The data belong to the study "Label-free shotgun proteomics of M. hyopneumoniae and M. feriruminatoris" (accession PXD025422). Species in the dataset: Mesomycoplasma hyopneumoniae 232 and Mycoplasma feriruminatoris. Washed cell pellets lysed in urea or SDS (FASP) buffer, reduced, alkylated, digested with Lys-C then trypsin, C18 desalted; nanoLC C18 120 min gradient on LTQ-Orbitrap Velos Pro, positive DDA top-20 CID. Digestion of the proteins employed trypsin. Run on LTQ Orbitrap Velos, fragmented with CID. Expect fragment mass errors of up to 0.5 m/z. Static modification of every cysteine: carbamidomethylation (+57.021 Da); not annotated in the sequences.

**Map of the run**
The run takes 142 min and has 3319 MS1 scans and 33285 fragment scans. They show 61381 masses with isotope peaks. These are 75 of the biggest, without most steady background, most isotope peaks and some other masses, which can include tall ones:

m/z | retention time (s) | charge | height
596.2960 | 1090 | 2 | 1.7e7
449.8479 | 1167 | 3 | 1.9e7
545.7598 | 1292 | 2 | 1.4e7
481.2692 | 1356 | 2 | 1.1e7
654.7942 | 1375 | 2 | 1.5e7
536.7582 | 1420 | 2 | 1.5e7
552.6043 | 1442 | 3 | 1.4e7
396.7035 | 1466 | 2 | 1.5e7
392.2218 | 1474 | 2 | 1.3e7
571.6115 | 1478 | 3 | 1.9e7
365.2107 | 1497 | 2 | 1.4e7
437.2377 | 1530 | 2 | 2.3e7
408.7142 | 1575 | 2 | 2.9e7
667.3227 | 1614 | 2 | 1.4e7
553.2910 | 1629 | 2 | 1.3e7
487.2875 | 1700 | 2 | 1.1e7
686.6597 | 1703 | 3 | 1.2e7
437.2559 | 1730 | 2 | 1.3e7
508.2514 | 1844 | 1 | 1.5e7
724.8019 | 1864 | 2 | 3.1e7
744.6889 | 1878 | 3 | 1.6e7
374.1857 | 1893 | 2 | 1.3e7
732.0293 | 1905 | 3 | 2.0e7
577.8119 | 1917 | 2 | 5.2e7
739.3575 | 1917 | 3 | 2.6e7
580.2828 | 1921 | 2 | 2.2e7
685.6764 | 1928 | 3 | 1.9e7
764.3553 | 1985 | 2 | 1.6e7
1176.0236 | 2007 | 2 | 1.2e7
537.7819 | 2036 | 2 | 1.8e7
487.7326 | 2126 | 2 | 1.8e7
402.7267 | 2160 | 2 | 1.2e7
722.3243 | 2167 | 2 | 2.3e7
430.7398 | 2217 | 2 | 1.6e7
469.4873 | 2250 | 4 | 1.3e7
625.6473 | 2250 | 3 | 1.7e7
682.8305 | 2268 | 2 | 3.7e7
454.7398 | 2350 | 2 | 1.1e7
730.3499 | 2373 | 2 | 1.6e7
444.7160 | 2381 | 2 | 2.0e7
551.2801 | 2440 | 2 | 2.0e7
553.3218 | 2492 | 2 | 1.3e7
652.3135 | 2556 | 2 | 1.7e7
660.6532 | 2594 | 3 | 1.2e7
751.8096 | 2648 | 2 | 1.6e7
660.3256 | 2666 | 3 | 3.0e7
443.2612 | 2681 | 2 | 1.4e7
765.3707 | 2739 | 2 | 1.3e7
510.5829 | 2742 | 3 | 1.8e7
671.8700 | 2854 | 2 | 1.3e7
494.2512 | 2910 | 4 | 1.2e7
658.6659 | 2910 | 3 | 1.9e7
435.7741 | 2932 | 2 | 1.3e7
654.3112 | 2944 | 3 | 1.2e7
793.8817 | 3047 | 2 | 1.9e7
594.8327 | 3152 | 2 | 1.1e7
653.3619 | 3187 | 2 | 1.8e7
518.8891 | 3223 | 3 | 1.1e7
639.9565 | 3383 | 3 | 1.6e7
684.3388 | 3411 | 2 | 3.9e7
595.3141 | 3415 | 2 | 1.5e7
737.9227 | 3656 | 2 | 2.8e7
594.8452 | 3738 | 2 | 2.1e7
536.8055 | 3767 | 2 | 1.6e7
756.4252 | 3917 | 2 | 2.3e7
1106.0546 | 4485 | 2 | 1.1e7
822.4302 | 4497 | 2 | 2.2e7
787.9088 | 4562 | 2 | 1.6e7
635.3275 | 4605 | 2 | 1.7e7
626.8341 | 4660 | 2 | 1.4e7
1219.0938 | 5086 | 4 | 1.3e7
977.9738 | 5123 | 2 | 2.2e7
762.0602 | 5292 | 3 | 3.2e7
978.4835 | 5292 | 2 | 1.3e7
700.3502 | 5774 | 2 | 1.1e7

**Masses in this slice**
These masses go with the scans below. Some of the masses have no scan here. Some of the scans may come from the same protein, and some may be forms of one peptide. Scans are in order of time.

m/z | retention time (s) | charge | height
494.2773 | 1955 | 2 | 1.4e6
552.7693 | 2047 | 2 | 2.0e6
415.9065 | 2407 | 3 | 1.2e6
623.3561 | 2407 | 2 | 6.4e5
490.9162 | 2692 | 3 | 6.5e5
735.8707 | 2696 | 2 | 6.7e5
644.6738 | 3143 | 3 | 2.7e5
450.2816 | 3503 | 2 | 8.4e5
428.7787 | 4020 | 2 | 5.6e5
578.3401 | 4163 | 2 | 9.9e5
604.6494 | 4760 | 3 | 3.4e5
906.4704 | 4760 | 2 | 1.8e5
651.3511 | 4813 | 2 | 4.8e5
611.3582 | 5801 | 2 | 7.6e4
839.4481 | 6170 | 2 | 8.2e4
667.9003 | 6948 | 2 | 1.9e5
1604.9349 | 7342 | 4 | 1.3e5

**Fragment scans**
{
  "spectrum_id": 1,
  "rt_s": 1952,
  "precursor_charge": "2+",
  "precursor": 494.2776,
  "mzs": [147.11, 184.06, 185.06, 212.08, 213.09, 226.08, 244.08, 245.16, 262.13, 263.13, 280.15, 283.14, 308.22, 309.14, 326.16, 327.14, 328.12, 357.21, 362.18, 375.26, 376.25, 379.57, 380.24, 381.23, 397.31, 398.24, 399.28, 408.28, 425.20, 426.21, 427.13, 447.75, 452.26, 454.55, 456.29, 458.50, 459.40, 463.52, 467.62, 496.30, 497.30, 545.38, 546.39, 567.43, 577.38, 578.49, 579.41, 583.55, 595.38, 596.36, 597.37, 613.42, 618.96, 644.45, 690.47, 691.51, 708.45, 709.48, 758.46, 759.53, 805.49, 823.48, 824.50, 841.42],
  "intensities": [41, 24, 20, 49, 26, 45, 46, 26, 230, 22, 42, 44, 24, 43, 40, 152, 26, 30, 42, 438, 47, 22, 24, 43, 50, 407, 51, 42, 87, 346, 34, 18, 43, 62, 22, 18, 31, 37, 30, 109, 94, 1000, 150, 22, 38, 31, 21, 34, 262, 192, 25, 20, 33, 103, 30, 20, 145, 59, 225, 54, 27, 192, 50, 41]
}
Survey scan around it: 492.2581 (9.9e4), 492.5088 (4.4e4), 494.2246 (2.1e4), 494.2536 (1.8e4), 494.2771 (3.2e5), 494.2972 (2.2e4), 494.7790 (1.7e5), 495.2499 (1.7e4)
Ions assigned: 545.38 y5, 375.26 y3, 426.21 b4-17, 595.38 b6-18, 262.13 y2, 758.46 y7, 823.48 b8-18, 327.14 b3-17, 546.39 y5 isotope, 708.45 b7-18, 496.30 b5-18, 644.45 y6, 425.20 b4-18, 759.53 y7 isotope, 212.08 b2-18, 376.25 y3 isotope, 147.11 y1, 326.16 b3-18, 427.13 b4-17 isotope, 357.21 y3-18, 456.29 y4-18, 613.42 b6
Leading candidate: QTNVAVIDK (prob. 0.95)
From: ribose-phosphate diphosphokinase (prsA, Q5ZZN2, Mesomycoplasma hyopneumoniae)

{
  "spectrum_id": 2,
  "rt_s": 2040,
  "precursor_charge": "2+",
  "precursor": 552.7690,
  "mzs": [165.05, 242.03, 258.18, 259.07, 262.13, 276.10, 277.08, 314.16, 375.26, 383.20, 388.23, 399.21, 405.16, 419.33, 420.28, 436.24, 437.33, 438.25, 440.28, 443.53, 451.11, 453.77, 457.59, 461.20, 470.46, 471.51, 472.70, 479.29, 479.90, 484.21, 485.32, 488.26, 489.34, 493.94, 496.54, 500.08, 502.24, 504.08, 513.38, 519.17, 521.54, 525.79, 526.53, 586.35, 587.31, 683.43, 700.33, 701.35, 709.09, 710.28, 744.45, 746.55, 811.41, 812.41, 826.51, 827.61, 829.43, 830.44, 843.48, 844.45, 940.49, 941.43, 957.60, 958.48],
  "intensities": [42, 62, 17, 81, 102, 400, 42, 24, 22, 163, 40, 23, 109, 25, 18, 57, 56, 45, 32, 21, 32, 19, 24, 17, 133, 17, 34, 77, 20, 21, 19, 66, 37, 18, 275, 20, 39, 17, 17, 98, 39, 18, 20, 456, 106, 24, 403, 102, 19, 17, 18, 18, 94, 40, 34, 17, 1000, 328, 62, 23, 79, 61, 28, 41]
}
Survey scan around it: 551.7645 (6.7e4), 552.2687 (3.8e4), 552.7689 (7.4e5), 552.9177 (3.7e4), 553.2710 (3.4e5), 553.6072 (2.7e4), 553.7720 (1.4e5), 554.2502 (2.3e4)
Ions assigned: 829.43 y7, 586.35 y5, 700.33 y6, 276.10 b2, 830.44 y7 isotope, 470.46 y8-18^2+, 405.16 b3, 587.31 y5 isotope, 701.35 y6 isotope, 262.13 y2, 519.17 b4, 811.41 y7-18, 259.07 b2-17, 479.29 y8^2+, 843.48 b7, 958.48 b8, 388.23 b3-17, 502.24 b4-17, 957.60 y8, 844.45 b7 isotope, 375.26 y3
Leading candidate: FQENPNIDK (prob. 0.99)
From: ribose-phosphate diphosphokinase (prsA, Q5ZZN2, Mesomycoplasma hyopneumoniae)

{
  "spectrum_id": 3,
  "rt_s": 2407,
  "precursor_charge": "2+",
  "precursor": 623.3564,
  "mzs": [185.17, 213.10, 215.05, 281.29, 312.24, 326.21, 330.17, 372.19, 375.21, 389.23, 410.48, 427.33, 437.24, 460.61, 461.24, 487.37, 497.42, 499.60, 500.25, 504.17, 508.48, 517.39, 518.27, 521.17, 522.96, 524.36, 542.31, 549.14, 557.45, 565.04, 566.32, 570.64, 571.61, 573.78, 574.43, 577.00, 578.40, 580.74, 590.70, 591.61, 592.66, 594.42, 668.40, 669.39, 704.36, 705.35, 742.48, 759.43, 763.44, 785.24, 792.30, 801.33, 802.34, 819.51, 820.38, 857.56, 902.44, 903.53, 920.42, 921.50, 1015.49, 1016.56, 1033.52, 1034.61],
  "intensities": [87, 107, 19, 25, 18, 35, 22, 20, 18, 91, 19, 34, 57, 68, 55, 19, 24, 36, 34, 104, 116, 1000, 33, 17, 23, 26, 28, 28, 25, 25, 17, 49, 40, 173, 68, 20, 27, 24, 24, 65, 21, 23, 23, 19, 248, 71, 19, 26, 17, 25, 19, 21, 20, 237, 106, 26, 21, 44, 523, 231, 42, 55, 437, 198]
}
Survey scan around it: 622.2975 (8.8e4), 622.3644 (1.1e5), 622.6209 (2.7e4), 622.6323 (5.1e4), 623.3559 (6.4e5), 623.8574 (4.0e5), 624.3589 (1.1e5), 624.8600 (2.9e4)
Ions assigned: 517.39 y9^2+, 920.42 y8, 1033.52 y9, 704.36 y6, 819.51 y7, 921.50 y8 isotope, 1034.61 y9 isotope, 573.78 y10^2+, 508.48 y9-18^2+, 213.10 b2, 820.38 y7 isotope, 504.17 y4, 389.23 y3, 185.17 a2, 705.35 y6 isotope, 1016.56 y9-17, 1015.49 y9-18, 326.21 b3, 427.33 b4, 542.31 b5, 524.36 b5-18, 857.56 b8, 801.33 y7-18, 902.44 y8-18, 372.19 y3-17, 742.48 b7
Leading candidate: VIITDSIDNKK (prob. 0.99)
From: ribose-phosphate diphosphokinase (prsA, Q5ZZN2, Mesomycoplasma hyopneumoniae)

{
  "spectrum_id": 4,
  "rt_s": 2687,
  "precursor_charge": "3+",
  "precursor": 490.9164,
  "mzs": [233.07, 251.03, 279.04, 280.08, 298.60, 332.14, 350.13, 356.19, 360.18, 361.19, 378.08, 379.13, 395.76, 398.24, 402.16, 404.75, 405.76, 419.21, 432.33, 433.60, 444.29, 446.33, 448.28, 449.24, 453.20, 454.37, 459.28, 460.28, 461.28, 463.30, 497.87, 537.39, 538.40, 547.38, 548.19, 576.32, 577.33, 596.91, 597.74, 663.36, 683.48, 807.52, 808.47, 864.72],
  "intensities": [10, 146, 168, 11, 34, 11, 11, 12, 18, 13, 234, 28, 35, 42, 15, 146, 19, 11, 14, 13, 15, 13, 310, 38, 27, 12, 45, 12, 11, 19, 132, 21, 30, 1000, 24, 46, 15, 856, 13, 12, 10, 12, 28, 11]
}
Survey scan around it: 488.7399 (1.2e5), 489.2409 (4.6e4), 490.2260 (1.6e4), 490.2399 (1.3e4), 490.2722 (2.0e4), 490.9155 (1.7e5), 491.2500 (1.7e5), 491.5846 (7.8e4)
Ions assigned: 547.38 y11^2+, 596.91 y12^2+, 448.28 y9^2+, 378.08 b3, 279.04 b2, 404.75 y8^2+, 251.03 a2, 497.87 y10^2+ or b9-18^2+, 576.32 b5, 398.24 y12^3+, 395.76 y8-18^2+, 298.60 y6^2+, 538.40 y11-18^2+, 379.13 b3 isotope, 808.47 y8, 577.33 b5 isotope
Leading candidate: DYVVVSPDHGGAVR (prob. 0.99)
From: ribose-phosphate diphosphokinase (prsA, Q5ZZN2, Mesomycoplasma hyopneumoniae)

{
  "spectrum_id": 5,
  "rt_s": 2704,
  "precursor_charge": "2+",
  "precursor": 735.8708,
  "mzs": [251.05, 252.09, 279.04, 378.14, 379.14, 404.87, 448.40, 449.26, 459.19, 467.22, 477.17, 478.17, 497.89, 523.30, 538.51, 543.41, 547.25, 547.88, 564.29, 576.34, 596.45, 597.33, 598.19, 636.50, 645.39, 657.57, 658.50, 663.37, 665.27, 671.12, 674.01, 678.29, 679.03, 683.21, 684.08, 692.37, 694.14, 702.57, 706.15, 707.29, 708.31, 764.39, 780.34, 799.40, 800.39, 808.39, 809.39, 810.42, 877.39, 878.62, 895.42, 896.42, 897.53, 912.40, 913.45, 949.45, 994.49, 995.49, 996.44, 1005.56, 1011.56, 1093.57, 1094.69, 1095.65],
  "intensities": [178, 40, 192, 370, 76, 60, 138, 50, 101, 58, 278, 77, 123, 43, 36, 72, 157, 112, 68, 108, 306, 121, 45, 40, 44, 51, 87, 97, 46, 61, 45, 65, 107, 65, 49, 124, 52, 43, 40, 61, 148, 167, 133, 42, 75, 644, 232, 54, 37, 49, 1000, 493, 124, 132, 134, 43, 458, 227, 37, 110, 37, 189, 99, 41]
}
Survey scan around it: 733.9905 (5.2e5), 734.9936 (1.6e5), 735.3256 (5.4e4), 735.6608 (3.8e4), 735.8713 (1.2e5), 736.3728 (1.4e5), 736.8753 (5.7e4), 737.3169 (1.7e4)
The same neutral mass as scan 4, in a different charge state and at about the same time. The peaks in common include scan 4's b2, b3, b5, y8, y8^2+, y9^2+ and y11^2+.
Ions assigned: 895.42 y9, 808.39 y8, 896.42 y9 isotope, 994.49 y10, 378.14 b3, 596.45 y6, 477.17 b4, 809.39 y8 isotope, 995.49 y10 isotope, 279.04 b2, 1093.57 y11, 251.05 a2, 547.25 y11^2+, 448.40 y9^2+, 497.89 y10^2+ or b9-18^2+, 597.33 y6 isotope, 576.34 b5, 459.19 b4-18 or y5, 1094.69 y11 isotope, 663.37 b6, 478.17 b4 isotope, 379.14 b3 isotope, 678.29 y13^2+, 404.87 y8^2+, 645.39 b6-18, 877.39 y9-18
Leading candidate: DYVVVSPDHGGAVR (prob. 0.99)
From: ribose-phosphate diphosphokinase (prsA, Q5ZZN2, Mesomycoplasma hyopneumoniae)

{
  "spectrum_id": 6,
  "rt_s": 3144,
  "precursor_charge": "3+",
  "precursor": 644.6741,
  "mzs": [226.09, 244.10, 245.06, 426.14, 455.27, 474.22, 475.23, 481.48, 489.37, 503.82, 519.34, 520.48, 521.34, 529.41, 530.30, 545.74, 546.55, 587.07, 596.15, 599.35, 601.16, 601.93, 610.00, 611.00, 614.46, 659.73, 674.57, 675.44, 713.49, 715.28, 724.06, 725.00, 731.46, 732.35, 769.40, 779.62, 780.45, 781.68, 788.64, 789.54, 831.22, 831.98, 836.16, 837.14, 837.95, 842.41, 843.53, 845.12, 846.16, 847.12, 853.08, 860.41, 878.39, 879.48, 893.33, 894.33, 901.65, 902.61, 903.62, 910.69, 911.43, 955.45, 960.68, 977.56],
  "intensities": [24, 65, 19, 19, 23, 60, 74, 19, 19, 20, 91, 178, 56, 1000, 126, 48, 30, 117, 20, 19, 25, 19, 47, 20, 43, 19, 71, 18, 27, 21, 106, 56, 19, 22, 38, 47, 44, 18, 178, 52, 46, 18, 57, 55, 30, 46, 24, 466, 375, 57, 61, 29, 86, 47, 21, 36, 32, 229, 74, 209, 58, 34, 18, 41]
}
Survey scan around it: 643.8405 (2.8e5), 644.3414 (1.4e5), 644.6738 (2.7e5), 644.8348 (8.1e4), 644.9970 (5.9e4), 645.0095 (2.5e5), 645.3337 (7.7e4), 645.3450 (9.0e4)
Ions assigned: none
Leading candidate: no reliable match

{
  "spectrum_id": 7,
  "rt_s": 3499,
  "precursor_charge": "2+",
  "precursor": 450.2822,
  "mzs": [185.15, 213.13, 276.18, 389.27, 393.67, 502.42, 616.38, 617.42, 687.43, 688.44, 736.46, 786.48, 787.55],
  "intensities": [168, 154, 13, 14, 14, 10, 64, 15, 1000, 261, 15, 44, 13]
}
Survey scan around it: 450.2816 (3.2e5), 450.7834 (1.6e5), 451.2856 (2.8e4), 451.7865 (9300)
Ions assigned: 687.43 y6, 688.44 y6 isotope, 185.15 a2, 213.13 b2, 616.38 y5, 786.48 y7, 736.46 b7-17, 617.42 y5 isotope, 389.27 y3, 787.55 y7 isotope, 276.18 y2
Leading candidate: LVANLLEK (prob. 0.99)
From: ribose-phosphate diphosphokinase (prsA, Q5ZZN2, Mesomycoplasma hyopneumoniae)

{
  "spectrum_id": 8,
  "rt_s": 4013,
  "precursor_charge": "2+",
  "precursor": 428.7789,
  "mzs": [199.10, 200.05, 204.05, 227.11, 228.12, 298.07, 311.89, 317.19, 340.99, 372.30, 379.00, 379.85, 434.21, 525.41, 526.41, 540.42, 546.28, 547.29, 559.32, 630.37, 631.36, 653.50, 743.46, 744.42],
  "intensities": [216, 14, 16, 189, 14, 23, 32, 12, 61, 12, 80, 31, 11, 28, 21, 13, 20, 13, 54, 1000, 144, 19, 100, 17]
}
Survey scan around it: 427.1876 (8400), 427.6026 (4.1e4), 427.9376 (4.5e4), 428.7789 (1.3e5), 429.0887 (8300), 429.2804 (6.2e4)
Ions assigned: 630.37 y6, 199.10 a2, 227.11 b2, 631.36 y6 isotope, 743.46 y7, 559.32 y5, 298.07 b3, 744.42 y7 isotope, 317.19 y3
Leading candidate: ILAEILGK (prob. 0.99)
From: ribose-phosphate diphosphokinase (prsA, Q5ZZN2, Mesomycoplasma hyopneumoniae)

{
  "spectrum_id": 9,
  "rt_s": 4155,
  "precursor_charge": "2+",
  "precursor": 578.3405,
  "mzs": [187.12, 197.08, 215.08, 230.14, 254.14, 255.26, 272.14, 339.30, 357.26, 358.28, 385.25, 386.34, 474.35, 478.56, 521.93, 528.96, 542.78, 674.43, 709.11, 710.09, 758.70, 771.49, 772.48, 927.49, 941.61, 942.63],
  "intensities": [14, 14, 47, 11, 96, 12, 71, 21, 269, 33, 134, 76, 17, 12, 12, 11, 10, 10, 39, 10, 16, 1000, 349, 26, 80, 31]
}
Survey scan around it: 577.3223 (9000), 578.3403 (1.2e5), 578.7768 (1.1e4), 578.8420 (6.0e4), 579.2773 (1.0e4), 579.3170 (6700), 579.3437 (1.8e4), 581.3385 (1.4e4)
Ions assigned: 771.49 y7, 772.48 y7 isotope, 357.26 a4, 385.25 b4, 254.14 b3-18, 941.61 y9, 272.14 b3, 215.08 b2, 942.63 y9 isotope, 474.35 y4
Leading candidate: ITGIPLSGIER (prob. 0.99)
From: ribose-phosphate diphosphokinase (prsA, Q5ZZN2, Mesomycoplasma hyopneumoniae)

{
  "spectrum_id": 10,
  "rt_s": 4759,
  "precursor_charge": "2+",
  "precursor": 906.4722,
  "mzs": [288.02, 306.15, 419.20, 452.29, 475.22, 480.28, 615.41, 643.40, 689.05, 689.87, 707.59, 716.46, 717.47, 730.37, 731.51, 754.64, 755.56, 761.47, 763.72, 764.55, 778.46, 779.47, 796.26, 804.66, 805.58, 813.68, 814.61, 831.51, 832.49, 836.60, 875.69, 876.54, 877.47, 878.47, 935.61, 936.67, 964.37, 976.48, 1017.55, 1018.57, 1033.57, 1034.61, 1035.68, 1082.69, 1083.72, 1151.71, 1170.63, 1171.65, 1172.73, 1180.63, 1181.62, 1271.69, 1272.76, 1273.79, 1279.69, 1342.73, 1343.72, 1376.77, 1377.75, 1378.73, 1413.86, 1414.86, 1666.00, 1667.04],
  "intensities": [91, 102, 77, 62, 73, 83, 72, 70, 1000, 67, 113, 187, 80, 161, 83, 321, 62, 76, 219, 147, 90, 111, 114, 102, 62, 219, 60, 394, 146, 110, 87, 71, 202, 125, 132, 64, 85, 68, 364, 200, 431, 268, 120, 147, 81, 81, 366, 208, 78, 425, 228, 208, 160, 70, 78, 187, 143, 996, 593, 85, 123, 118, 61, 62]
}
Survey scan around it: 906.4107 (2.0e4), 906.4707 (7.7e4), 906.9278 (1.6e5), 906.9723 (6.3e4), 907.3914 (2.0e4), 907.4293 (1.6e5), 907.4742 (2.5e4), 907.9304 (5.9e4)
Ions assigned: 1033.57 y9, 1170.63 y10, 1034.61 y9 isotope, 813.68 y15^2+, 1171.65 y10 isotope, 1271.69 y11, 877.47 y7, 1342.73 y12, 730.37 y6, 1272.76 y11 isotope, 1082.69 b11, 1343.72 y12 isotope, 935.61 b10, 878.47 y7 isotope, 1413.86 y13, 1414.86 y13 isotope, 707.59 y13^2+, 779.47 b8, 836.60 b9, 804.66 y15-18^2+, 731.51 y6 isotope, 480.28 y4, 1083.72 b11 isotope, 1151.71 b12-18, 761.47 b8-18, 643.40 y5, 976.48 y8, 936.67 b10 isotope, 452.29 b5-18, 1667.04 b16 isotope, 1666.00 b16
Leading candidate: SVVLAATHGVFSYGFEK (prob. 0.99)
From: ribose-phosphate diphosphokinase (prsA, Q5ZZN2, Mesomycoplasma hyopneumoniae)

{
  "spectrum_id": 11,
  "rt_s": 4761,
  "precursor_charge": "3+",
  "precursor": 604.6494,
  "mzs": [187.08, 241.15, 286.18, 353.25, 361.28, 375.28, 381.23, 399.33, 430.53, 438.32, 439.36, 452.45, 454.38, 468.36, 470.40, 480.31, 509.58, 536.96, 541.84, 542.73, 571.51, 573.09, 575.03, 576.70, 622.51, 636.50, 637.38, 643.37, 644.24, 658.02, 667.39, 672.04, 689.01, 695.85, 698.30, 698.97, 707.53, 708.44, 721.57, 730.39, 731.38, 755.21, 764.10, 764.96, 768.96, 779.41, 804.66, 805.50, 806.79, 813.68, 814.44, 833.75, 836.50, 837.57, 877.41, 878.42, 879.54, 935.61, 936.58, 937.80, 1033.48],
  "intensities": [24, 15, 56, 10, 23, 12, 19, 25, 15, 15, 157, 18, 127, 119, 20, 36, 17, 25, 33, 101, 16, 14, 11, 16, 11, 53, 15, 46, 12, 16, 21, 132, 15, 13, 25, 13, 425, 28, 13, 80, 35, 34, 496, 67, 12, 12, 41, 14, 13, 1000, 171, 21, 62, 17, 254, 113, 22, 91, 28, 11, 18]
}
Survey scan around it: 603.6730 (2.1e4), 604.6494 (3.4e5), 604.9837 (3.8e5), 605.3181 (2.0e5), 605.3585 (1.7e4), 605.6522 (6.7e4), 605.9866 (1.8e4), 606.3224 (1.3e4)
Same neutral mass as scan 10, in a different charge state and at about the same time. Recurring here: that scan's b9, b10, y4, y5, y6, y7, y13^2+ and y15^2+.
Ions assigned: 813.68 y15^2+, 764.10 y14^2+, 707.53 y13^2+, 877.41 y7, 439.36 y7^2+, 672.04 y12^2+, 468.36 b10^2+, 878.42 y7 isotope, 542.73 y15^3+, 935.61 b10, 730.39 y6, 836.50 b9, 286.18 b3, 636.50 y11^2+, 643.37 y5, 480.31 y4, 731.38 y6 isotope, 541.84 b11^2+, 936.58 b10 isotope, 399.33 b4, 187.08 b2, 833.75 b16^2+, 470.40 b5, 837.57 b9 isotope, 644.24 y5 isotope
Leading candidate: SVVLAATHGVFSYGFEK (prob. 0.99)
From: ribose-phosphate diphosphokinase (prsA, Q5ZZN2, Mesomycoplasma hyopneumoniae)

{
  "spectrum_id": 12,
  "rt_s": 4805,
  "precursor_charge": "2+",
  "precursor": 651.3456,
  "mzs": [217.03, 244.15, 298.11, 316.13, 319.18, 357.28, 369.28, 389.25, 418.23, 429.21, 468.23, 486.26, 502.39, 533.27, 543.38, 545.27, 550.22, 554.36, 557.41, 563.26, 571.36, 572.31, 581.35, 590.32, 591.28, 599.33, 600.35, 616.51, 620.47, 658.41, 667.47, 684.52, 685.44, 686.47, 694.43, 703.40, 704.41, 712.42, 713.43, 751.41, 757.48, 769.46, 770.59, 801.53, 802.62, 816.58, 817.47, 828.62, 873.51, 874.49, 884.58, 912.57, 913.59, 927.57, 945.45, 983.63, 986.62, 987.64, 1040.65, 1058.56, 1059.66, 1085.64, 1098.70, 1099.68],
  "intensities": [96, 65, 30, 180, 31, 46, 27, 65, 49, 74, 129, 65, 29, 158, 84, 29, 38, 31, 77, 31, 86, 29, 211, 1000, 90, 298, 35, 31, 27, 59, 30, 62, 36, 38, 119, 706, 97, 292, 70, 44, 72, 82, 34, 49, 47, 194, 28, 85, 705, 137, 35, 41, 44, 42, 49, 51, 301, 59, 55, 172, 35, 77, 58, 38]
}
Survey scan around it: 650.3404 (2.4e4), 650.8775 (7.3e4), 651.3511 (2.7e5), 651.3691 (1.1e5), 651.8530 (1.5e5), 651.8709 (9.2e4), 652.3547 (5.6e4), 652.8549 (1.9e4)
Ions assigned: 590.32 y6, 703.40 y7, 873.51 y9, 986.62 y10, 599.33 b6, 712.42 b7, 581.35 b6-18, 816.58 y8, 316.13 b3, 533.27 y5, 874.49 y9 isotope, 468.23 b5-18, 694.43 b7-18, 704.41 y7 isotope, 217.03 b2, 591.28 y6 isotope, 571.36 a6, 543.38 y11^2+, 769.46 b8, 1085.64 y11, 429.21 b4, 713.43 b7 isotope, 486.26 b5, 987.64 y10 isotope, 1098.70 b11, 983.63 b10, 418.23 y4, 751.41 b8-18, 1099.68 b11 isotope, 884.58 b9, 600.35 b6 isotope, 770.59 b8 isotope, 319.18 y3, 298.11 b3-18, 817.47 y8 isotope
Leading candidate: SEVLGLIGDVDGK (prob. 0.90)
From: ribose-phosphate diphosphokinase (prsA, Q5ZZN2, Mesomycoplasma hyopneumoniae)

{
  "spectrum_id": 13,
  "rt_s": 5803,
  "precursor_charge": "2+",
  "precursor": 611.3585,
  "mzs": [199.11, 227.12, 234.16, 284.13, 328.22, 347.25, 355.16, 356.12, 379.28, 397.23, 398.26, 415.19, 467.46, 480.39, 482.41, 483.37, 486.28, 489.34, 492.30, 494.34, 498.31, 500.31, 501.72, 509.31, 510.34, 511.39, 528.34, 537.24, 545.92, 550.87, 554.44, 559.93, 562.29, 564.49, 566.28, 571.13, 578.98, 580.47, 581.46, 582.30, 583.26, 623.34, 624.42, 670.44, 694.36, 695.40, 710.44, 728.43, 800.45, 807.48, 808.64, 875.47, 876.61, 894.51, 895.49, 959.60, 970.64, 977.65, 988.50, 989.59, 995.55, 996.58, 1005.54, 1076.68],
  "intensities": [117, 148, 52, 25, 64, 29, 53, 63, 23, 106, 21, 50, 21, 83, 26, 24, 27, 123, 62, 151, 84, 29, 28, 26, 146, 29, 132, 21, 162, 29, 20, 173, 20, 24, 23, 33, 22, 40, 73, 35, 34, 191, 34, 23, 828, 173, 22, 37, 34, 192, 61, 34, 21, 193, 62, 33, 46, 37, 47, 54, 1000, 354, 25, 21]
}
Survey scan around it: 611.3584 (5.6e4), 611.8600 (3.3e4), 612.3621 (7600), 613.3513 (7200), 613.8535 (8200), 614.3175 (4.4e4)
Ions assigned: 995.55 y9, 694.36 y6, 996.58 y9 isotope, 894.51 y8, 807.48 y7, 623.34 y5, 695.40 y6 isotope, 545.92 y10-18^2+, 494.34 y4, 227.12 b2, 510.34 b5-18, 528.34 b5, 489.34 y9-18^2+, 199.11 a2, 397.23 b4-18, 498.31 y9^2+, 581.46 b6-18, 328.22 b3, 895.49 y8 isotope, 808.64 y7 isotope, 234.16 y2, 415.19 b4, 988.50 b9, 970.64 b9-18, 728.43 b7, 582.30 b6-18 isotope, 624.42 y5 isotope, 875.47 b8, 500.31 a5, 511.39 b5-18 isotope, 347.25 y3, 710.44 b7-18, 876.61 b8 isotope
Leading candidate: LITSLAEFLSK (prob. 0.99)
From: ribose-phosphate diphosphokinase (prsA, Q5ZZN2, Mesomycoplasma hyopneumoniae)

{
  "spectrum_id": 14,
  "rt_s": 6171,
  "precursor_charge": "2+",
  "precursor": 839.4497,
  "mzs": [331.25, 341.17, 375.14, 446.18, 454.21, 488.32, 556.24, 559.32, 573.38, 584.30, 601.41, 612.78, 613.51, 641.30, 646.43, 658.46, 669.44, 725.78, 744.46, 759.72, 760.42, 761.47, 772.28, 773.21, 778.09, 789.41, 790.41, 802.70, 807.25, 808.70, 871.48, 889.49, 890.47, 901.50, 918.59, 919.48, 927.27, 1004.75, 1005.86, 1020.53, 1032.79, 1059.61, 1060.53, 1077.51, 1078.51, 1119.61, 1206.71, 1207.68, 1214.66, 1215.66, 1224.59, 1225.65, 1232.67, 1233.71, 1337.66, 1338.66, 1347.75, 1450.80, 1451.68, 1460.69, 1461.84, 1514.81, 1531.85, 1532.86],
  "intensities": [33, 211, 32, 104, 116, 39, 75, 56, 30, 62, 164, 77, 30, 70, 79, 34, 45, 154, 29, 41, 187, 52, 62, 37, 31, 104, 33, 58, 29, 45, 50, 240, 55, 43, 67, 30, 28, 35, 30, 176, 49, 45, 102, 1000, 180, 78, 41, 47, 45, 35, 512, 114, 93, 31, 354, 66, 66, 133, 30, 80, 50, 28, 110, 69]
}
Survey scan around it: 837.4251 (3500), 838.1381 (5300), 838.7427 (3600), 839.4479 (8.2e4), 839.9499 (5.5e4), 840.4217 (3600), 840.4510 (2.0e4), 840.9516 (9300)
Ions assigned: 1077.51 y10, 1224.59 y11, 1337.66 y12, 889.49 y8, 341.17 b3, 760.42 y7, 1078.51 y10 isotope, 1020.53 y9, 601.41 b5, 725.78 y13^2+, 1450.80 y13, 454.21 b4, 1225.65 y11 isotope, 1531.85 b14, 789.41 b7, 446.18 y4, 1060.53 y10-17, 1232.67 b11, 1460.69 b13, 646.43 y6, 1119.61 b10, 612.78 y11^2+, 641.30 b6-17, 1532.86 b14 isotope, 918.59 b8, 1338.66 y12 isotope, 1347.75 b12, 584.30 b5-17, 559.32 y5, 1461.84 b13 isotope, 871.48 y8-18, 669.44 y12^2+, 1059.61 y10-18, 1214.66 b11-18, 901.50 b8-17, 658.46 b6, 790.41 b7 isotope, 331.25 y3, 1233.71 b11 isotope, 573.38 a5, 1451.68 y13 isotope, 919.48 b8 isotope, 1514.81 b14-17
Leading candidate: NIILFGMENSLDLAK (prob. 0.99)
From: ribose-phosphate diphosphokinase (prsA, Q5ZZN2, Mesomycoplasma hyopneumoniae)

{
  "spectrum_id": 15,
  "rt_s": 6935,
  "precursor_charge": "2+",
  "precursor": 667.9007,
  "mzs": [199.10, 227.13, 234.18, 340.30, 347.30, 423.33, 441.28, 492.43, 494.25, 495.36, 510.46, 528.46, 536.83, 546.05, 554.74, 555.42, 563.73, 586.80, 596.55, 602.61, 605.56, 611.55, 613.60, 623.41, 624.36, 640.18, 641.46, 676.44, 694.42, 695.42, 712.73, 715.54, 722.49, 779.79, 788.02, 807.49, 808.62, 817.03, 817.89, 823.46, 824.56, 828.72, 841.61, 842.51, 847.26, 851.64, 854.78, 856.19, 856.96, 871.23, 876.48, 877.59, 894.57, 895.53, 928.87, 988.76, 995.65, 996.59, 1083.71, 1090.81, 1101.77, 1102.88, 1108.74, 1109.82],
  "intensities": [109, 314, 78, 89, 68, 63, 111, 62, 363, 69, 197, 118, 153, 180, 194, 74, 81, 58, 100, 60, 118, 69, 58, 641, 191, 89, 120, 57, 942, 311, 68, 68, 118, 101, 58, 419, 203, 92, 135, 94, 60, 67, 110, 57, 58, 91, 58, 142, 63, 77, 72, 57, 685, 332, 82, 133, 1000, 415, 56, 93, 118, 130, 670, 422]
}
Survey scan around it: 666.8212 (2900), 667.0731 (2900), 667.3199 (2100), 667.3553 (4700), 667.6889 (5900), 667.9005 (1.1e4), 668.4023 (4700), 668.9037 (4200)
Against scan 13, the neutral mass is about 113.08 Da heavier. The peaks in common include that scan's y2, y3, y4, y5, y6, y7, y8 and y9. Shifted by that mass: that scan's b3 to 441.28 (b4 here), b4 to 528.46 (b5 here), b5 to 641.46 (b6 here), b7 to 841.61 (b8 here), b8 to 988.76 (b9 here).
Ions assigned: 995.65 y9, 694.42 y6, 894.57 y8, 1108.74 y10, 623.41 y5, 1109.82 y10 isotope, 807.49 y7, 996.59 y9 isotope, 494.25 y4, 895.53 y8 isotope, 227.13 b2, 695.42 y6 isotope, 808.62 y7 isotope, 510.46 b5-18, 624.36 y5 isotope, 546.05 y10-18^2+, 988.76 b9, 641.46 b6, 1101.77 b10, 528.46 b5, 441.28 b4, 841.61 b8, 199.10 a2, 823.46 b8-18, 340.30 b3, 234.18 y2, 876.48 y8-18, 611.55 y11^2+, 495.36 y4 isotope, 347.30 y3, 423.33 b4-18, 676.44 y6-18, 842.51 b8 isotope, 1083.71 b10-18
Leading candidate: LLITSLAEFLSK (prob. 0.99)
From: ribose-phosphate diphosphokinase (prsA, Q5ZZN2, Mesomycoplasma hyopneumoniae)

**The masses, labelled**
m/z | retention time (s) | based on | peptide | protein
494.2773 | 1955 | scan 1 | QTNVAVIDK | prsA
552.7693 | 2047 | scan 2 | FQENPNIDK | prsA
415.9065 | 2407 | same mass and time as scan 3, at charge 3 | VIITDSIDNKK | prsA
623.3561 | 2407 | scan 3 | VIITDSIDNKK | prsA
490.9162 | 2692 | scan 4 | DYVVVSPDHGGAVR | prsA
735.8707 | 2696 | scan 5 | DYVVVSPDHGGAVR | prsA
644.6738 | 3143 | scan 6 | unlabelled | -
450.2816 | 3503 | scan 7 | LVANLLEK | prsA
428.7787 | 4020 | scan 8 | ILAEILGK | prsA
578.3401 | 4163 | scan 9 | ITGIPLSGIER | prsA
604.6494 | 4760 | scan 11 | SVVLAATHGVFSYGFEK | prsA
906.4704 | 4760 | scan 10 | SVVLAATHGVFSYGFEK | prsA
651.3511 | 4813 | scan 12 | SEVLGLIGDVDGK | prsA
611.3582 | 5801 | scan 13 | LITSLAEFLSK | prsA
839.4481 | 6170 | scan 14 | NIILFGMENSLDLAK | prsA
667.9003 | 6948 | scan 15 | LLITSLAEFLSK | prsA
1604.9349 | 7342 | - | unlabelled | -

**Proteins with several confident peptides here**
- Scans 1, 2, 3, 4, 5, 7, 8, 9, 10, 11, 12, 13, 14 and 15: 12 peptides of ribose-phosphate diphosphokinase (prsA, Q5ZZN2, Mesomycoplasma hyopneumoniae). These scans cover residues 8-22, 27-37, 116-123, 166-179, 182-198, 206-218, 247-283 and 291-302 of its 330 residues.